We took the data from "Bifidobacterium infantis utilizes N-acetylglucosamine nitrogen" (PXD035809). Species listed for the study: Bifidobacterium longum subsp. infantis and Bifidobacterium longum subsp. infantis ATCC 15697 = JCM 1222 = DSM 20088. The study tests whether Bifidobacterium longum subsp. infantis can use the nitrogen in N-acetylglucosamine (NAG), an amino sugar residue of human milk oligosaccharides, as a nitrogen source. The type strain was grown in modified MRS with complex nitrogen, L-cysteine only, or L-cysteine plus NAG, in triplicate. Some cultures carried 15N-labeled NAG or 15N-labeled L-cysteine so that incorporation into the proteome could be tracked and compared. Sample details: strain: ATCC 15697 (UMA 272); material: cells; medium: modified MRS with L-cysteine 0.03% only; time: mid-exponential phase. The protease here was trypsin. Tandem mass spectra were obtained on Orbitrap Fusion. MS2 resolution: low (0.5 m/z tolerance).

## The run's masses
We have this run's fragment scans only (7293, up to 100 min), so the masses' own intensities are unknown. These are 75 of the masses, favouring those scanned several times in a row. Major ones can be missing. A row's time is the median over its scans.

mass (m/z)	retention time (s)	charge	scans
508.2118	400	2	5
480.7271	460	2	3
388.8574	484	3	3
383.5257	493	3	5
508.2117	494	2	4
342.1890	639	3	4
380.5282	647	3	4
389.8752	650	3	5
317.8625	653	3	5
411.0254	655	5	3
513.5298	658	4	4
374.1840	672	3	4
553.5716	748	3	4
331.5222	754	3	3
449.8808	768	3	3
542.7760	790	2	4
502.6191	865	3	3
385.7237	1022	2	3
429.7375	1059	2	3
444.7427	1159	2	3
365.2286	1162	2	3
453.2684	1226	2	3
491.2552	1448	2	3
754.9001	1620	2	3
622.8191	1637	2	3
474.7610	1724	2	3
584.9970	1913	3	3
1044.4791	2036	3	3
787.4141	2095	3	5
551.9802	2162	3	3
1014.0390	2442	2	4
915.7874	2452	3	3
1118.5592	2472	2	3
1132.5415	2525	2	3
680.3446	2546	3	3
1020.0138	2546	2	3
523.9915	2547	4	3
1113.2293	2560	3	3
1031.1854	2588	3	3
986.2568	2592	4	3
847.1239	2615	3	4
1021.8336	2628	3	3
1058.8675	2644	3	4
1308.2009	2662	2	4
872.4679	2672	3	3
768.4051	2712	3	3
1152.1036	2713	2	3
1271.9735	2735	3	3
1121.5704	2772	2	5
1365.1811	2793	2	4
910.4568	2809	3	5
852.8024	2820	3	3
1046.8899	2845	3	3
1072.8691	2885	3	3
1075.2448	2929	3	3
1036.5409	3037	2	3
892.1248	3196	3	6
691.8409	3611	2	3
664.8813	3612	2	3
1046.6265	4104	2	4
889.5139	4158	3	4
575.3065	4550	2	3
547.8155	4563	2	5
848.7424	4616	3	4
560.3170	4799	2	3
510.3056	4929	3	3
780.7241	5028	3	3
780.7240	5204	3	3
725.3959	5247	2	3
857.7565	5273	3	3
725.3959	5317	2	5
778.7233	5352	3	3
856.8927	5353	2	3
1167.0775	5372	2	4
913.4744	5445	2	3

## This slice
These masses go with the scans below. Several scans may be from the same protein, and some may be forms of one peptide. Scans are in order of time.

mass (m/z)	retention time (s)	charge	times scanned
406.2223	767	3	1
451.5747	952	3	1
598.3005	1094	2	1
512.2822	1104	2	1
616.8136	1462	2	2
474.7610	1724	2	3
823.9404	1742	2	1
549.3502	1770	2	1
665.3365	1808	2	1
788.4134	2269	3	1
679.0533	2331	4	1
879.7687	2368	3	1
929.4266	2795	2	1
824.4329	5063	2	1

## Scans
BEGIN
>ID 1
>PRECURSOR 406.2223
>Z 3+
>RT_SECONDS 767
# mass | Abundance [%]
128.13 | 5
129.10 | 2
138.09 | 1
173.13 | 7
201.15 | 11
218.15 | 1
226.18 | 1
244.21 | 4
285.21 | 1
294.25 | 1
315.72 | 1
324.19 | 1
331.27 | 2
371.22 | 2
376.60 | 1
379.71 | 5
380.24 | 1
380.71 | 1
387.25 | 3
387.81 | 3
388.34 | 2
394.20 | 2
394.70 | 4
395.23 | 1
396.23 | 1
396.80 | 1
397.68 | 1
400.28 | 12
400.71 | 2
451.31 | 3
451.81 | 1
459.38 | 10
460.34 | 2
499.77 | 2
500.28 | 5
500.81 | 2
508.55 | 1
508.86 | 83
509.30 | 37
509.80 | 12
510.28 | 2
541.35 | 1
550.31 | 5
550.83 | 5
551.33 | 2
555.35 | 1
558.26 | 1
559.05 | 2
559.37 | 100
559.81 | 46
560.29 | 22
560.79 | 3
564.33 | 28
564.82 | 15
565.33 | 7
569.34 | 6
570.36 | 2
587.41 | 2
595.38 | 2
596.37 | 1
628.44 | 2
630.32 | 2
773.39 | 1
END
Candidate sequences: {"VTDKGEQGALAK": "confident"}
Fragment assignments: 173.13 = a2; 201.15 = b2; 331.27 = y3; 379.71 = b7^2; 387.25 = y8^2; 400.28 = precursor-H2O^3; 451.31 = y9^2; 459.38 = y5; 460.34 = y5 iso1; 508.86 = y10^2; 550.31 = y11-H2O^2; 559.37 = y11^2; 587.41 = y6

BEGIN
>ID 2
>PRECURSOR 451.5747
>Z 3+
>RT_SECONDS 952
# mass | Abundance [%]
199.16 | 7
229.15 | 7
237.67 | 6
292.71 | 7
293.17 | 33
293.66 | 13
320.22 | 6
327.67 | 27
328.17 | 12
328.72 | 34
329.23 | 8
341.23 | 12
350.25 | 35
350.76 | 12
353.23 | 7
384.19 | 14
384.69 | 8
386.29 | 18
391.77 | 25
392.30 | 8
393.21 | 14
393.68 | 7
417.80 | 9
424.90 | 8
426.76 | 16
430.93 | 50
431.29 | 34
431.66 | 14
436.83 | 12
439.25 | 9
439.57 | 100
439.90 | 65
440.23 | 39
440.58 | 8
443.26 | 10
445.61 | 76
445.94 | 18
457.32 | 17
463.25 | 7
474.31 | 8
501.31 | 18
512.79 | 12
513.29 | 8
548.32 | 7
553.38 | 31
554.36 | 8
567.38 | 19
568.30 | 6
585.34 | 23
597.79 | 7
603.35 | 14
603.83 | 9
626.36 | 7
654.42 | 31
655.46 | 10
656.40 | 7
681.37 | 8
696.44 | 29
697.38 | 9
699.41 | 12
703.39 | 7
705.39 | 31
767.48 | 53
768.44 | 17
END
Candidate sequences: {"RTQAQAESYGIK at M+1": "probable"}
Fragment assignments: 229.15 = b4^2; 293.17 = b5^2; 328.72 = b6^2; 384.19 = y7^2 or b7-H2O^2; 386.29 = b3; 393.21 = b7^2; 436.83 = b8^2; 439.25 = b4-H2O or y8-H2O^2; 440.23 = b4-NH3; 445.61 = precursor-H2O^3; 457.32 = b4; 463.25 = y4-NH3; 567.38 = y5; 585.34 = b5; 603.35 = b11^2; 696.44 = y6; 697.38 = y6 iso1; 767.48 = y7; 768.44 = y7 iso1

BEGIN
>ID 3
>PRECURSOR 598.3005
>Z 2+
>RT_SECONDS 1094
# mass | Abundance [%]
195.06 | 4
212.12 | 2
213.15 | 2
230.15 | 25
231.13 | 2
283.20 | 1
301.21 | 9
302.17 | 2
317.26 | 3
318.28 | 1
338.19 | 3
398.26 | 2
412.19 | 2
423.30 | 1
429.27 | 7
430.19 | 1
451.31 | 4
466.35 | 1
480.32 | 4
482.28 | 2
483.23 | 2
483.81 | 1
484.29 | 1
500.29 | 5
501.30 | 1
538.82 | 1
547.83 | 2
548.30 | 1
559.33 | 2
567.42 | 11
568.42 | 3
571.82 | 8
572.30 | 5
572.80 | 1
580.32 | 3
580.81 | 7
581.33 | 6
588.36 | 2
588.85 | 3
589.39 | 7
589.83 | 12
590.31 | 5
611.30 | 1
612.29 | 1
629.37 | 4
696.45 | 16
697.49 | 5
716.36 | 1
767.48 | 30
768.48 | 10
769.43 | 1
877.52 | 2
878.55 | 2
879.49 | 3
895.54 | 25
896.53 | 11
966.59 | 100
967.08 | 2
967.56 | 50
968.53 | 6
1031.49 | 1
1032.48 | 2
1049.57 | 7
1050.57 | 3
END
Candidate sequences: {"TQAQAESYGIK": "confident"}
Fragment assignments: 230.15 = b2; 301.21 = b3; 317.26 = y3; 429.27 = b4; 430.19 = b4 iso1; 480.32 = y4; 483.23 = b5-NH3; 500.29 = b5; 501.30 = b5 iso1; 547.83 = y10^2; 567.42 = y5; 568.42 = y5 iso1; 589.39 = precursor-H2O^2; 629.37 = b6; 696.45 = y6; 697.49 = y6 iso1; 767.48 = y7; 768.48 = y7 iso1; 879.49 = b8; 895.54 = y8; 896.53 = y8 iso1; 966.59 = y9; 1049.57 = b10; 1050.57 = b10 iso1

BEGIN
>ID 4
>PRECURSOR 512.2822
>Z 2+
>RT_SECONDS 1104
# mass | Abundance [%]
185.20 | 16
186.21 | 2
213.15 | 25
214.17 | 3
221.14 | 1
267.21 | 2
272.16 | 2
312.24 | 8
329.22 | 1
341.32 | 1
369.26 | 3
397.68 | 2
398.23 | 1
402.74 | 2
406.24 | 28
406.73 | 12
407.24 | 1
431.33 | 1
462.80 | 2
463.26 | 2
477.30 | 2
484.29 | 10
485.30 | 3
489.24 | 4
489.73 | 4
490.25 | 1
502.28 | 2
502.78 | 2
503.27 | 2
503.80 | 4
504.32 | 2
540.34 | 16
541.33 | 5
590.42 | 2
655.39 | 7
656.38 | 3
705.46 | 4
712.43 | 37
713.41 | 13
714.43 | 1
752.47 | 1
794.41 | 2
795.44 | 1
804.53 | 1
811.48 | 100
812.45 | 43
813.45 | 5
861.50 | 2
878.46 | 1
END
Candidate sequences: {"VIVGDPNGPR": "confident"}
Fragment assignments: 185.20 = a2; 213.15 = b2; 272.16 = y2; 329.22 = y3; 369.26 = b4; 406.24 = y8^2; 462.80 = y9^2; 484.29 = b5; 485.30 = b5 iso1; 503.27 = precursor-H2O^2; 540.34 = y5; 541.33 = y5 iso1; 655.39 = y6; 656.38 = y6 iso1; 712.43 = y7; 713.41 = y7 iso1; 752.47 = b8; 811.48 = y8; 812.45 = y8 iso1

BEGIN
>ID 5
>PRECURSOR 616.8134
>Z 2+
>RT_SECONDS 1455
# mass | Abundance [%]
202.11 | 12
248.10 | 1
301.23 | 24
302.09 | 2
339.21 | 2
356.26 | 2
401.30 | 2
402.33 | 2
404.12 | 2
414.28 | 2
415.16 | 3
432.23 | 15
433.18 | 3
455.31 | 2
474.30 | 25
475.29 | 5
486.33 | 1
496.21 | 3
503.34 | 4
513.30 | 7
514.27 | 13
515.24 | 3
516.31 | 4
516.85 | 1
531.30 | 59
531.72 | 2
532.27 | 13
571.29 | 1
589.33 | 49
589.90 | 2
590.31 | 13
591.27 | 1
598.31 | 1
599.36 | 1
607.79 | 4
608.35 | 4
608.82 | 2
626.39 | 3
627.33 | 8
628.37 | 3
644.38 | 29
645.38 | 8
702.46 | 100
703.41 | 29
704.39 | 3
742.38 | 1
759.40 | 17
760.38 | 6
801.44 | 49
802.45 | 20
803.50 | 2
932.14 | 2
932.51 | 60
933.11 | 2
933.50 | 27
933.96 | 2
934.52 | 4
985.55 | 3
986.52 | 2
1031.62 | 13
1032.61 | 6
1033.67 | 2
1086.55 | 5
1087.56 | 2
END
Candidate sequences: {"SNVMVIDPETK": "confident"}
Fragment assignments: 202.11 = b2; 301.23 = b3; 414.28 = b4-H2O; 415.16 = b4-NH3; 432.23 = b4; 433.18 = b4 iso1; 474.30 = y4; 475.29 = y4 iso1; 503.34 = a5; 513.30 = b5-H2O; 514.27 = b5-NH3; 515.24 = b5-NH3 iso1; 516.31 = y9^2; 531.30 = b5; 589.33 = y5; 626.39 = b6-H2O; 627.33 = b6-NH3; 628.37 = b6-NH3 iso1; 644.38 = b6; 645.38 = b6 iso1; 702.46 = y6; 703.41 = y6 iso1; 759.40 = b7; 760.38 = b7 iso1; 801.44 = y7; 802.45 = y7 iso1; 932.51 = y8; 985.55 = b9; 986.52 = b9 iso1; 1031.62 = y9; 1032.61 = y9 iso1; 1086.55 = b10; 1087.56 = b10 iso1

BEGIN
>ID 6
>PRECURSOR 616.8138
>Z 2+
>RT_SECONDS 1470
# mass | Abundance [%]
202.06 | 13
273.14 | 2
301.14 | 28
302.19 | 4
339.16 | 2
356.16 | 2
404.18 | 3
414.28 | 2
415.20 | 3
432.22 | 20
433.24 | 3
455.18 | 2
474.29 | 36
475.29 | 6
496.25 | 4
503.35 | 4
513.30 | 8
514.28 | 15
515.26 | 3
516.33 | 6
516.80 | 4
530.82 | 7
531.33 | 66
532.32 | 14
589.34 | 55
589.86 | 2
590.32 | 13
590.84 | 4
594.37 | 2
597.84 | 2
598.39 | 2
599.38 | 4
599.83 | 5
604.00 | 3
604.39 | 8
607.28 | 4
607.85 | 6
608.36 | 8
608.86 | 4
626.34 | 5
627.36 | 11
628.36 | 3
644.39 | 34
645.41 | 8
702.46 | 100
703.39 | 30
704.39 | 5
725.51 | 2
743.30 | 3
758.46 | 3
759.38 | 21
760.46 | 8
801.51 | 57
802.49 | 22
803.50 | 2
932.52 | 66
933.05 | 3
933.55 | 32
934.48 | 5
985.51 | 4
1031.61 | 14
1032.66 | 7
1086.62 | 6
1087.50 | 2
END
Same precursor as scan 5 and at about the same time. Recurring here: that scan's b10, y4, y5, y6, y7, y8, y9 and y9^2.
Candidate sequences: {"SNVMVIDPETK": "confident"}
Fragment assignments: 202.06 = b2; 273.14 = a3; 301.14 = b3; 404.18 = a4; 414.28 = b4-H2O; 415.20 = b4-NH3; 432.22 = b4; 433.24 = b4 iso1; 474.29 = y4; 475.29 = y4 iso1; 503.35 = a5; 513.30 = b5-H2O; 514.28 = b5-NH3; 515.26 = b5-NH3 iso1; 516.33 = y9^2; 531.33 = b5; 532.32 = b5 iso1; 589.34 = y5; 607.85 = precursor-H2O^2; 626.34 = b6-H2O; 627.36 = b6-NH3; 628.36 = b6-NH3 iso1; 644.39 = b6; 645.41 = b6 iso1; 702.46 = y6; 703.39 = y6 iso1; 759.38 = b7; 760.46 = b7 iso1; 801.51 = y7; 802.49 = y7 iso1; 932.52 = y8; 985.51 = b9; 1031.61 = y9; 1032.66 = y9 iso1; 1086.62 = b10; 1087.50 = b10 iso1

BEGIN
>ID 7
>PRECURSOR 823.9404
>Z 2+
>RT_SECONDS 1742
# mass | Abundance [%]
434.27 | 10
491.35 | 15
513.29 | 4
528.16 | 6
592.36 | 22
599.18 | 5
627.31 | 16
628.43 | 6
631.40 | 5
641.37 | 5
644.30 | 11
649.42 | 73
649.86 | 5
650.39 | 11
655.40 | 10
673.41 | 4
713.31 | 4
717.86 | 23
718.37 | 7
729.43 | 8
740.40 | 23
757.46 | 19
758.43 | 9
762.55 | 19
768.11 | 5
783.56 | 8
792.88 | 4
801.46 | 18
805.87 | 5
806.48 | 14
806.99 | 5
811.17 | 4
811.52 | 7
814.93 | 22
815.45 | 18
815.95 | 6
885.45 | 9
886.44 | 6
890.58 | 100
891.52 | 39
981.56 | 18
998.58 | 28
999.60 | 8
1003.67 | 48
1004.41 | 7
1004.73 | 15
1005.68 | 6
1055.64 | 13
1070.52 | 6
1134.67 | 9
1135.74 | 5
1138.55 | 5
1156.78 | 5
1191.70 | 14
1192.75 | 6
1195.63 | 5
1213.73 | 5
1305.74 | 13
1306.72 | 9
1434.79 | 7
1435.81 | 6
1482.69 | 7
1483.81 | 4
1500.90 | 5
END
Candidate sequences: {"LVENGMIAGLGTGSTVK": "confident"}
Fragment assignments: 434.27 = y4; 491.35 = y5; 513.29 = b5; 592.36 = y6; 627.31 = b6-NH3; 628.43 = b6-NH3 iso1; 631.40 = y7-H2O; 644.30 = b6; 649.42 = y7; 717.86 = y15^2; 729.43 = a7; 740.40 = b7-NH3; 757.46 = b7; 758.43 = b7 iso1; 762.55 = y8; 801.46 = y9-H2O; 811.52 = b8-NH3; 814.93 = precursor-H2O^2; 885.45 = b9; 886.44 = b9 iso1; 890.58 = y10; 891.52 = y10 iso1; 981.56 = b10-NH3; 998.58 = b10; 999.60 = b10 iso1; 1003.67 = y11; 1055.64 = b11; 1134.67 = y12; 1135.74 = y12 iso1; 1156.78 = b12; 1191.70 = y13; 1192.75 = y13 iso1; 1195.63 = b13-H2O; 1213.73 = b13; 1305.74 = y14; 1306.72 = y14 iso1; 1434.79 = y15; 1435.81 = y15 iso1; 1500.90 = b16

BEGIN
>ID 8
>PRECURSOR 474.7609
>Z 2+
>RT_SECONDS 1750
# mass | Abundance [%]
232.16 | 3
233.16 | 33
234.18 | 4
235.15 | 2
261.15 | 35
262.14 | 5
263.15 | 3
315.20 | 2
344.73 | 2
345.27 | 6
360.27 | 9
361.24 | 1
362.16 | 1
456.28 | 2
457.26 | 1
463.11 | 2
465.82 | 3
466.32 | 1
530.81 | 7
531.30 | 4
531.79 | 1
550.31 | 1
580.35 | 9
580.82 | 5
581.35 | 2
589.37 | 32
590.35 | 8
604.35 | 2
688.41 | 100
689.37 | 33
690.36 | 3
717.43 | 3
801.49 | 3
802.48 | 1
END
Candidate sequences: {"FLVDELGR": "confident"}
Fragment assignments: 232.16 = y2; 233.16 = a2; 261.15 = b2; 345.27 = y3; 360.27 = b3; 361.24 = b3 iso1; 465.82 = precursor-H2O^2; 589.37 = y5; 590.35 = y5 iso1; 604.35 = b5; 688.41 = y6; 689.37 = y6 iso1; 717.43 = b6; 801.49 = y7; 802.48 = y7 iso1

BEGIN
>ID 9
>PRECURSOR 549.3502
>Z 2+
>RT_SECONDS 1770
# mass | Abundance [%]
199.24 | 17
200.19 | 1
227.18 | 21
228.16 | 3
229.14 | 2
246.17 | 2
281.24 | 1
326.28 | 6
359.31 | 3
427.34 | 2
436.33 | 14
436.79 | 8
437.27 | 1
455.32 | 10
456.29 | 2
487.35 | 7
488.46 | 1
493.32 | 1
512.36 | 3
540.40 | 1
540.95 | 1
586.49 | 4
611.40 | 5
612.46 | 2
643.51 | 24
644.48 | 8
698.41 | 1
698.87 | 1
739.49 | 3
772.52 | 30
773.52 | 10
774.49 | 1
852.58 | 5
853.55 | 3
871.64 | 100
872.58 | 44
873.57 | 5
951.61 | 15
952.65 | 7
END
Candidate sequences: {"LIVEGVQIVK": "confident"}
Fragment assignments: 199.24 = a2; 227.18 = b2; 246.17 = y2; 326.28 = b3; 359.31 = y3; 427.34 = a4; 436.33 = y8^2; 455.32 = b4; 456.29 = b4 iso1; 487.35 = y4; 488.46 = y4 iso1; 512.36 = b5; 586.49 = y5; 611.40 = b6; 612.46 = b6 iso1; 643.51 = y6; 644.48 = y6 iso1; 739.49 = b7; 772.52 = y7; 773.52 = y7 iso1; 852.58 = b8; 871.64 = y8; 872.58 = y8 iso1; 951.61 = b9; 952.65 = b9 iso1

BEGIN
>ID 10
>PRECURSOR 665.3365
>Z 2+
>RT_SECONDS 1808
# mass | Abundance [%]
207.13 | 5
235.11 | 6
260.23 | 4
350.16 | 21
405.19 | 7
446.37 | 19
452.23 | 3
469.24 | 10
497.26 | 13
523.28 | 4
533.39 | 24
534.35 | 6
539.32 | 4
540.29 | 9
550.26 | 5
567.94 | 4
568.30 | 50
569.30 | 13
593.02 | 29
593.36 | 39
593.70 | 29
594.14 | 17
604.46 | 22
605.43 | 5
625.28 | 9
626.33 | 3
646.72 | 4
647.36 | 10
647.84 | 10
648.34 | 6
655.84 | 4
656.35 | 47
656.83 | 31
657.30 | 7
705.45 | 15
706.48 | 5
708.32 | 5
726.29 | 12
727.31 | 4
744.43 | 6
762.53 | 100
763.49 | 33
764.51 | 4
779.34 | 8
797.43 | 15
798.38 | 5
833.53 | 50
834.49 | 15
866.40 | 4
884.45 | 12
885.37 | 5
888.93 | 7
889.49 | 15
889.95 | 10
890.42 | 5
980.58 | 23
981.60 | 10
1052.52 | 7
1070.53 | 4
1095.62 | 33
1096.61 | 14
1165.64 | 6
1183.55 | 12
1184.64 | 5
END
Candidate sequences: {"AYDFAGTASSVLK": "confident"}
Fragment assignments: 207.13 = a2; 235.11 = b2; 260.23 = y2; 350.16 = b3; 446.37 = y4; 469.24 = a4; 497.26 = b4; 533.39 = y5; 534.35 = y5 iso1; 540.29 = a5; 550.26 = b5-H2O; 568.30 = b5; 569.30 = b5 iso1; 604.46 = y6; 605.43 = y6 iso1; 625.28 = b6; 626.33 = b6 iso1; 656.35 = precursor-H2O^2; 705.45 = y7; 706.48 = y7 iso1; 708.32 = b7-H2O; 726.29 = b7; 727.31 = b7 iso1; 744.43 = y8-H2O; 762.53 = y8; 763.49 = y8 iso1; 779.34 = b8-H2O; 797.43 = b8; 798.38 = b8 iso1; 833.53 = y9; 834.49 = y9 iso1; 866.40 = b9-H2O; 884.45 = b9; 885.37 = b9 iso1; 980.58 = y10; 981.60 = y10 iso1; 1052.52 = b11-H2O; 1070.53 = b11; 1095.62 = y11; 1096.61 = y11 iso1; 1165.64 = b12-H2O; 1183.55 = b12; 1184.64 = b12 iso1

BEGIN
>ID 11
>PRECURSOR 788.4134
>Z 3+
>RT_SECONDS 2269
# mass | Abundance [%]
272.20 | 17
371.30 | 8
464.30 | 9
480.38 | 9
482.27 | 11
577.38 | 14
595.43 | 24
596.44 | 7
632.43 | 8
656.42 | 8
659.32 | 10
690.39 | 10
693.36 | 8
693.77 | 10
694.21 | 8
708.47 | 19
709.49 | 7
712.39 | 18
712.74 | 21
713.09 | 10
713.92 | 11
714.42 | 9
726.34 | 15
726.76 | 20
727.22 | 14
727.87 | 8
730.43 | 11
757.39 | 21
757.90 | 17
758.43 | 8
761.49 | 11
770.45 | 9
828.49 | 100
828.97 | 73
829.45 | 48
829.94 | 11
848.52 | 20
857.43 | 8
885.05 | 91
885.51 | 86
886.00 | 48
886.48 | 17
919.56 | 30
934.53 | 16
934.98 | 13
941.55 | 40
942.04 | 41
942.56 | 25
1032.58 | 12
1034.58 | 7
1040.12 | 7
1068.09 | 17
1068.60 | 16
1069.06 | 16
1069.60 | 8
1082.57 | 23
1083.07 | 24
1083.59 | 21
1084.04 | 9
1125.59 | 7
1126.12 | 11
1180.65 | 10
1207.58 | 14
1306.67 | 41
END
Candidate sequences: {"IDGPVLIAASDMPLLDSETLHR": "possible", "LDGPVLIAASDMPLLDSETLHR": "possible"}
Mass alone cannot separate the I and L versions.
Fragment assignments, assuming the first: 464.30 = b5-H2O; 482.27 = b5; 577.38 = b6-H2O; 595.43 = b6; 596.44 = b6 iso1; 656.42 = y11^2; 690.39 = b7-H2O; 693.36 = y19^3; 708.47 = b7; 709.49 = b7 iso1; 712.74 = y20^3; 757.39 = y13^2; 761.49 = b8-H2O; 828.49 = y15^2; 857.43 = y7; 885.05 = y16^2; 919.56 = b18^2 or b10-H2O; 941.55 = y17^2; 1034.58 = b11-H2O; 1068.09 = y20^2; 1125.59 = y21^2; 1180.65 = y10

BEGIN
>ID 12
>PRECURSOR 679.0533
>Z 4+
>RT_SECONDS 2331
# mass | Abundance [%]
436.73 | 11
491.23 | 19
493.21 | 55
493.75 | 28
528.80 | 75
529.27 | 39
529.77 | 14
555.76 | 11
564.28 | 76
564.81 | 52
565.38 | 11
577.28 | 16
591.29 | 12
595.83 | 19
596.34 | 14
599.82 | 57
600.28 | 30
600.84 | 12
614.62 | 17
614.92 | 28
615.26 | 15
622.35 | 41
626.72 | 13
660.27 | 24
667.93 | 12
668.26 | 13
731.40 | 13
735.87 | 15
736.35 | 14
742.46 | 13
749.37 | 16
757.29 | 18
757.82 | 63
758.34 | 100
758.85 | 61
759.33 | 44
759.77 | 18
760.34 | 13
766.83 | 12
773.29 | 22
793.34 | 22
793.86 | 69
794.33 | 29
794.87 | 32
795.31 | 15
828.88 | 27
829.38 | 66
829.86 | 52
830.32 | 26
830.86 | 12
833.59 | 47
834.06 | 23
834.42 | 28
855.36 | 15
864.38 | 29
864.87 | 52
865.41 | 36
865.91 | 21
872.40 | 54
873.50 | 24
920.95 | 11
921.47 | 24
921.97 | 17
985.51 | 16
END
Candidate sequences: not identified

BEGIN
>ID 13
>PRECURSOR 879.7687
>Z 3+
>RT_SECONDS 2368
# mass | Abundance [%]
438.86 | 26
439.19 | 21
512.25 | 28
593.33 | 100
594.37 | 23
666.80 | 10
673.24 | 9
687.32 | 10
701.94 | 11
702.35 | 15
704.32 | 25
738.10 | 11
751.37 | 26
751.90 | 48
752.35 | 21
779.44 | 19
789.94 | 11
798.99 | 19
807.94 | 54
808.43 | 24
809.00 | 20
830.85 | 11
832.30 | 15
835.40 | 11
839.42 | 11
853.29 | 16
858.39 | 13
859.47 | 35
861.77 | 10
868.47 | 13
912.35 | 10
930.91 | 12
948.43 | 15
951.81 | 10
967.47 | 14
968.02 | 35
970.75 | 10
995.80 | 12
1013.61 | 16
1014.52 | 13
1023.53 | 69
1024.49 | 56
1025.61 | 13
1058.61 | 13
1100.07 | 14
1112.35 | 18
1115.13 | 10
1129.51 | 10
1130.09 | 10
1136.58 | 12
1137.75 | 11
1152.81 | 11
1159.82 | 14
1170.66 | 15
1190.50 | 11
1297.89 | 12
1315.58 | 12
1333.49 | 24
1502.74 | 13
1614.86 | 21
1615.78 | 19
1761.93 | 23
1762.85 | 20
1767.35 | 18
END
Candidate sequences: {"FAASAANAPFLEDPVLFPGEPGTYR": "probable"}
Fragment assignments: 438.86 = y8^2; 439.19 = y3; 512.25 = y9^2; 593.33 = y5; 594.37 = y5 iso1; 666.80 = y12^2; 687.32 = b8-NH3; 701.94 = b14^2; 704.32 = b8; 751.37 = b15^2; 779.44 = y7; 798.99 = b16-H2O^2; 807.94 = b16^2; 858.39 = y8-H2O; 859.47 = y8-NH3; 948.43 = b10; 967.47 = y17^2; 1023.53 = y9; 1024.49 = y9 iso1; 1100.07 = b22^2; 1136.58 = y10; 1190.50 = b12; 1614.86 = b16; 1615.78 = b16 iso1; 1761.93 = b17; 1762.85 = b17 iso1

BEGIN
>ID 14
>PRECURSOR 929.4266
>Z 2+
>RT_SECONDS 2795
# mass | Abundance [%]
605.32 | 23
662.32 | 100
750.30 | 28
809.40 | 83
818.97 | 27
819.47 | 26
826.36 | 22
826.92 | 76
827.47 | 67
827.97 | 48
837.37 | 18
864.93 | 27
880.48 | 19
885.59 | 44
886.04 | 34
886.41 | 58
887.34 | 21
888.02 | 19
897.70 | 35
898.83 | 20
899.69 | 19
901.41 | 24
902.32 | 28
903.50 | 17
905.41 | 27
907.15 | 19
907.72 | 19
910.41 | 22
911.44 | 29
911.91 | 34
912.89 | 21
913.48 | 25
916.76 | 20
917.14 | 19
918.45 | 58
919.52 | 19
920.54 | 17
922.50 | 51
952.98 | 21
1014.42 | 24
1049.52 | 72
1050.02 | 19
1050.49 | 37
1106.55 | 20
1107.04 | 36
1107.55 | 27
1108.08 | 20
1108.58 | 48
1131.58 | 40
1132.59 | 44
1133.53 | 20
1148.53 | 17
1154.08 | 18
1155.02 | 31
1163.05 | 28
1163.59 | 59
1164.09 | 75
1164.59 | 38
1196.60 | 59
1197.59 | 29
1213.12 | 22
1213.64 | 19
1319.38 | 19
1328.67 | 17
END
Candidate sequences: {"(ac)-SFNDPFSVLFGNGGDSR": "probable"}
Fragment assignments: 605.32 = y6; 662.32 = y7; 750.30 = b6; 809.40 = y8; 837.37 = b7; 864.93 = y16^2; 905.41 = y9-NH3; 918.45 = b8-H2O; 919.52 = b8-H2O iso1; 922.50 = y9; 1049.52 = b9; 1108.58 = y11; 1196.60 = b10; 1197.59 = b10 iso1

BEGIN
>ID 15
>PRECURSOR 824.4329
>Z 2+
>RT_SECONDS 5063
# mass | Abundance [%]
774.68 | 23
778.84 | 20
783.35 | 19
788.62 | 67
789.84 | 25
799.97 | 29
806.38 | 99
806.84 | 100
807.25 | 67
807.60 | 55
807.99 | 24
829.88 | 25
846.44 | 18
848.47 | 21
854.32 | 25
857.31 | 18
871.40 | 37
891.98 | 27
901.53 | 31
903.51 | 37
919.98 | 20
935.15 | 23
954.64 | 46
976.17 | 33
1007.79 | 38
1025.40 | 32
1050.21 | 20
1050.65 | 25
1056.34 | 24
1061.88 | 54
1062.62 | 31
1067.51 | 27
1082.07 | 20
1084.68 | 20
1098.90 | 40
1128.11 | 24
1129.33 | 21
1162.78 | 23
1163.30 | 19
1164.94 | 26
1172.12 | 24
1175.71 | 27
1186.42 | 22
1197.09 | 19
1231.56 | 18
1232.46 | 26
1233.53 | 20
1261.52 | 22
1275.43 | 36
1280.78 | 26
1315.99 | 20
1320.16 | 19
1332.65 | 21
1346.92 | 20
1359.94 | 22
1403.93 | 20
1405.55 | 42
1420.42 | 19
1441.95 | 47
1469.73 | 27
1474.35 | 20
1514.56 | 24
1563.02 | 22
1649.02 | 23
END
Candidate sequences: {"EGDALARFRLGGTER": "possible"}
Fragment assignments: 788.62 = y7; 1162.78 = y10; 1275.43 = y11; 1346.92 = y12

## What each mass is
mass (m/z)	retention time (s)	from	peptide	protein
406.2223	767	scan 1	VTDKGEQGALAK	UPF0182 protein Blon_1842 (B7GTK8)
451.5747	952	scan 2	RTQAQAESYGIK at M+1	rpiA
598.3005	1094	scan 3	TQAQAESYGIK	rpiA
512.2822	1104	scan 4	VIVGDPNGPR	rpiA
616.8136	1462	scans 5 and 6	SNVMVIDPETK	rplX
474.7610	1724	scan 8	FLVDELGR	rpiA
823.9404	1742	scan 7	LVENGMIAGLGTGSTVK	rpiA
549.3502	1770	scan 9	LIVEGVQIVK	rplX
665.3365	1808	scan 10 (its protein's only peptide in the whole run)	AYDFAGTASSVLK	Ammonium transporter (B7GTC9) (rests on one peptide)
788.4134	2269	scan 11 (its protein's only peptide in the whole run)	IDGPVLIAASDMPLLDSETLHR (I or L uncertain)	glmU (rests on one peptide)
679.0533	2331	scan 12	not assigned	-
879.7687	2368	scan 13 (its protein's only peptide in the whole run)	FAASAANAPFLEDPVLFPGEPGTYR	phosphoserine transaminase (B7GUR3) (rests on one peptide)
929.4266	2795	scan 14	(ac)-SFNDPFSVLFGNGGDSR	UPF0182 protein Blon_1842 (B7GTK8)
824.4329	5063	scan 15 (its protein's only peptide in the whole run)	EGDALARFRLGGTER (uncertain)	Uncharacterized protein (B7GRZ3), if the peptide is right (rests on one peptide)

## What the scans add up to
- Scans 1 and 14: 2 peptides of UPF0182 protein Blon_1842 (Blon_1842, B7GTK8). These scans cover residues 2-18 and 433-444 of its 1080 residues.
- Scans 2, 3, 4, 7 and 8: 5 peptides of Ribose-5-phosphate isomerase A (rpiA, B7GN96). These scans cover residues 20-44, 61-72 and 216-225 of its 232 residues.
- Scans 5, 6 and 9: 2 peptides of Large ribosomal subunit protein uL24 (rplX, B7GNC9). These scans cover residues 34-43 and 67-77 of its 111 residues.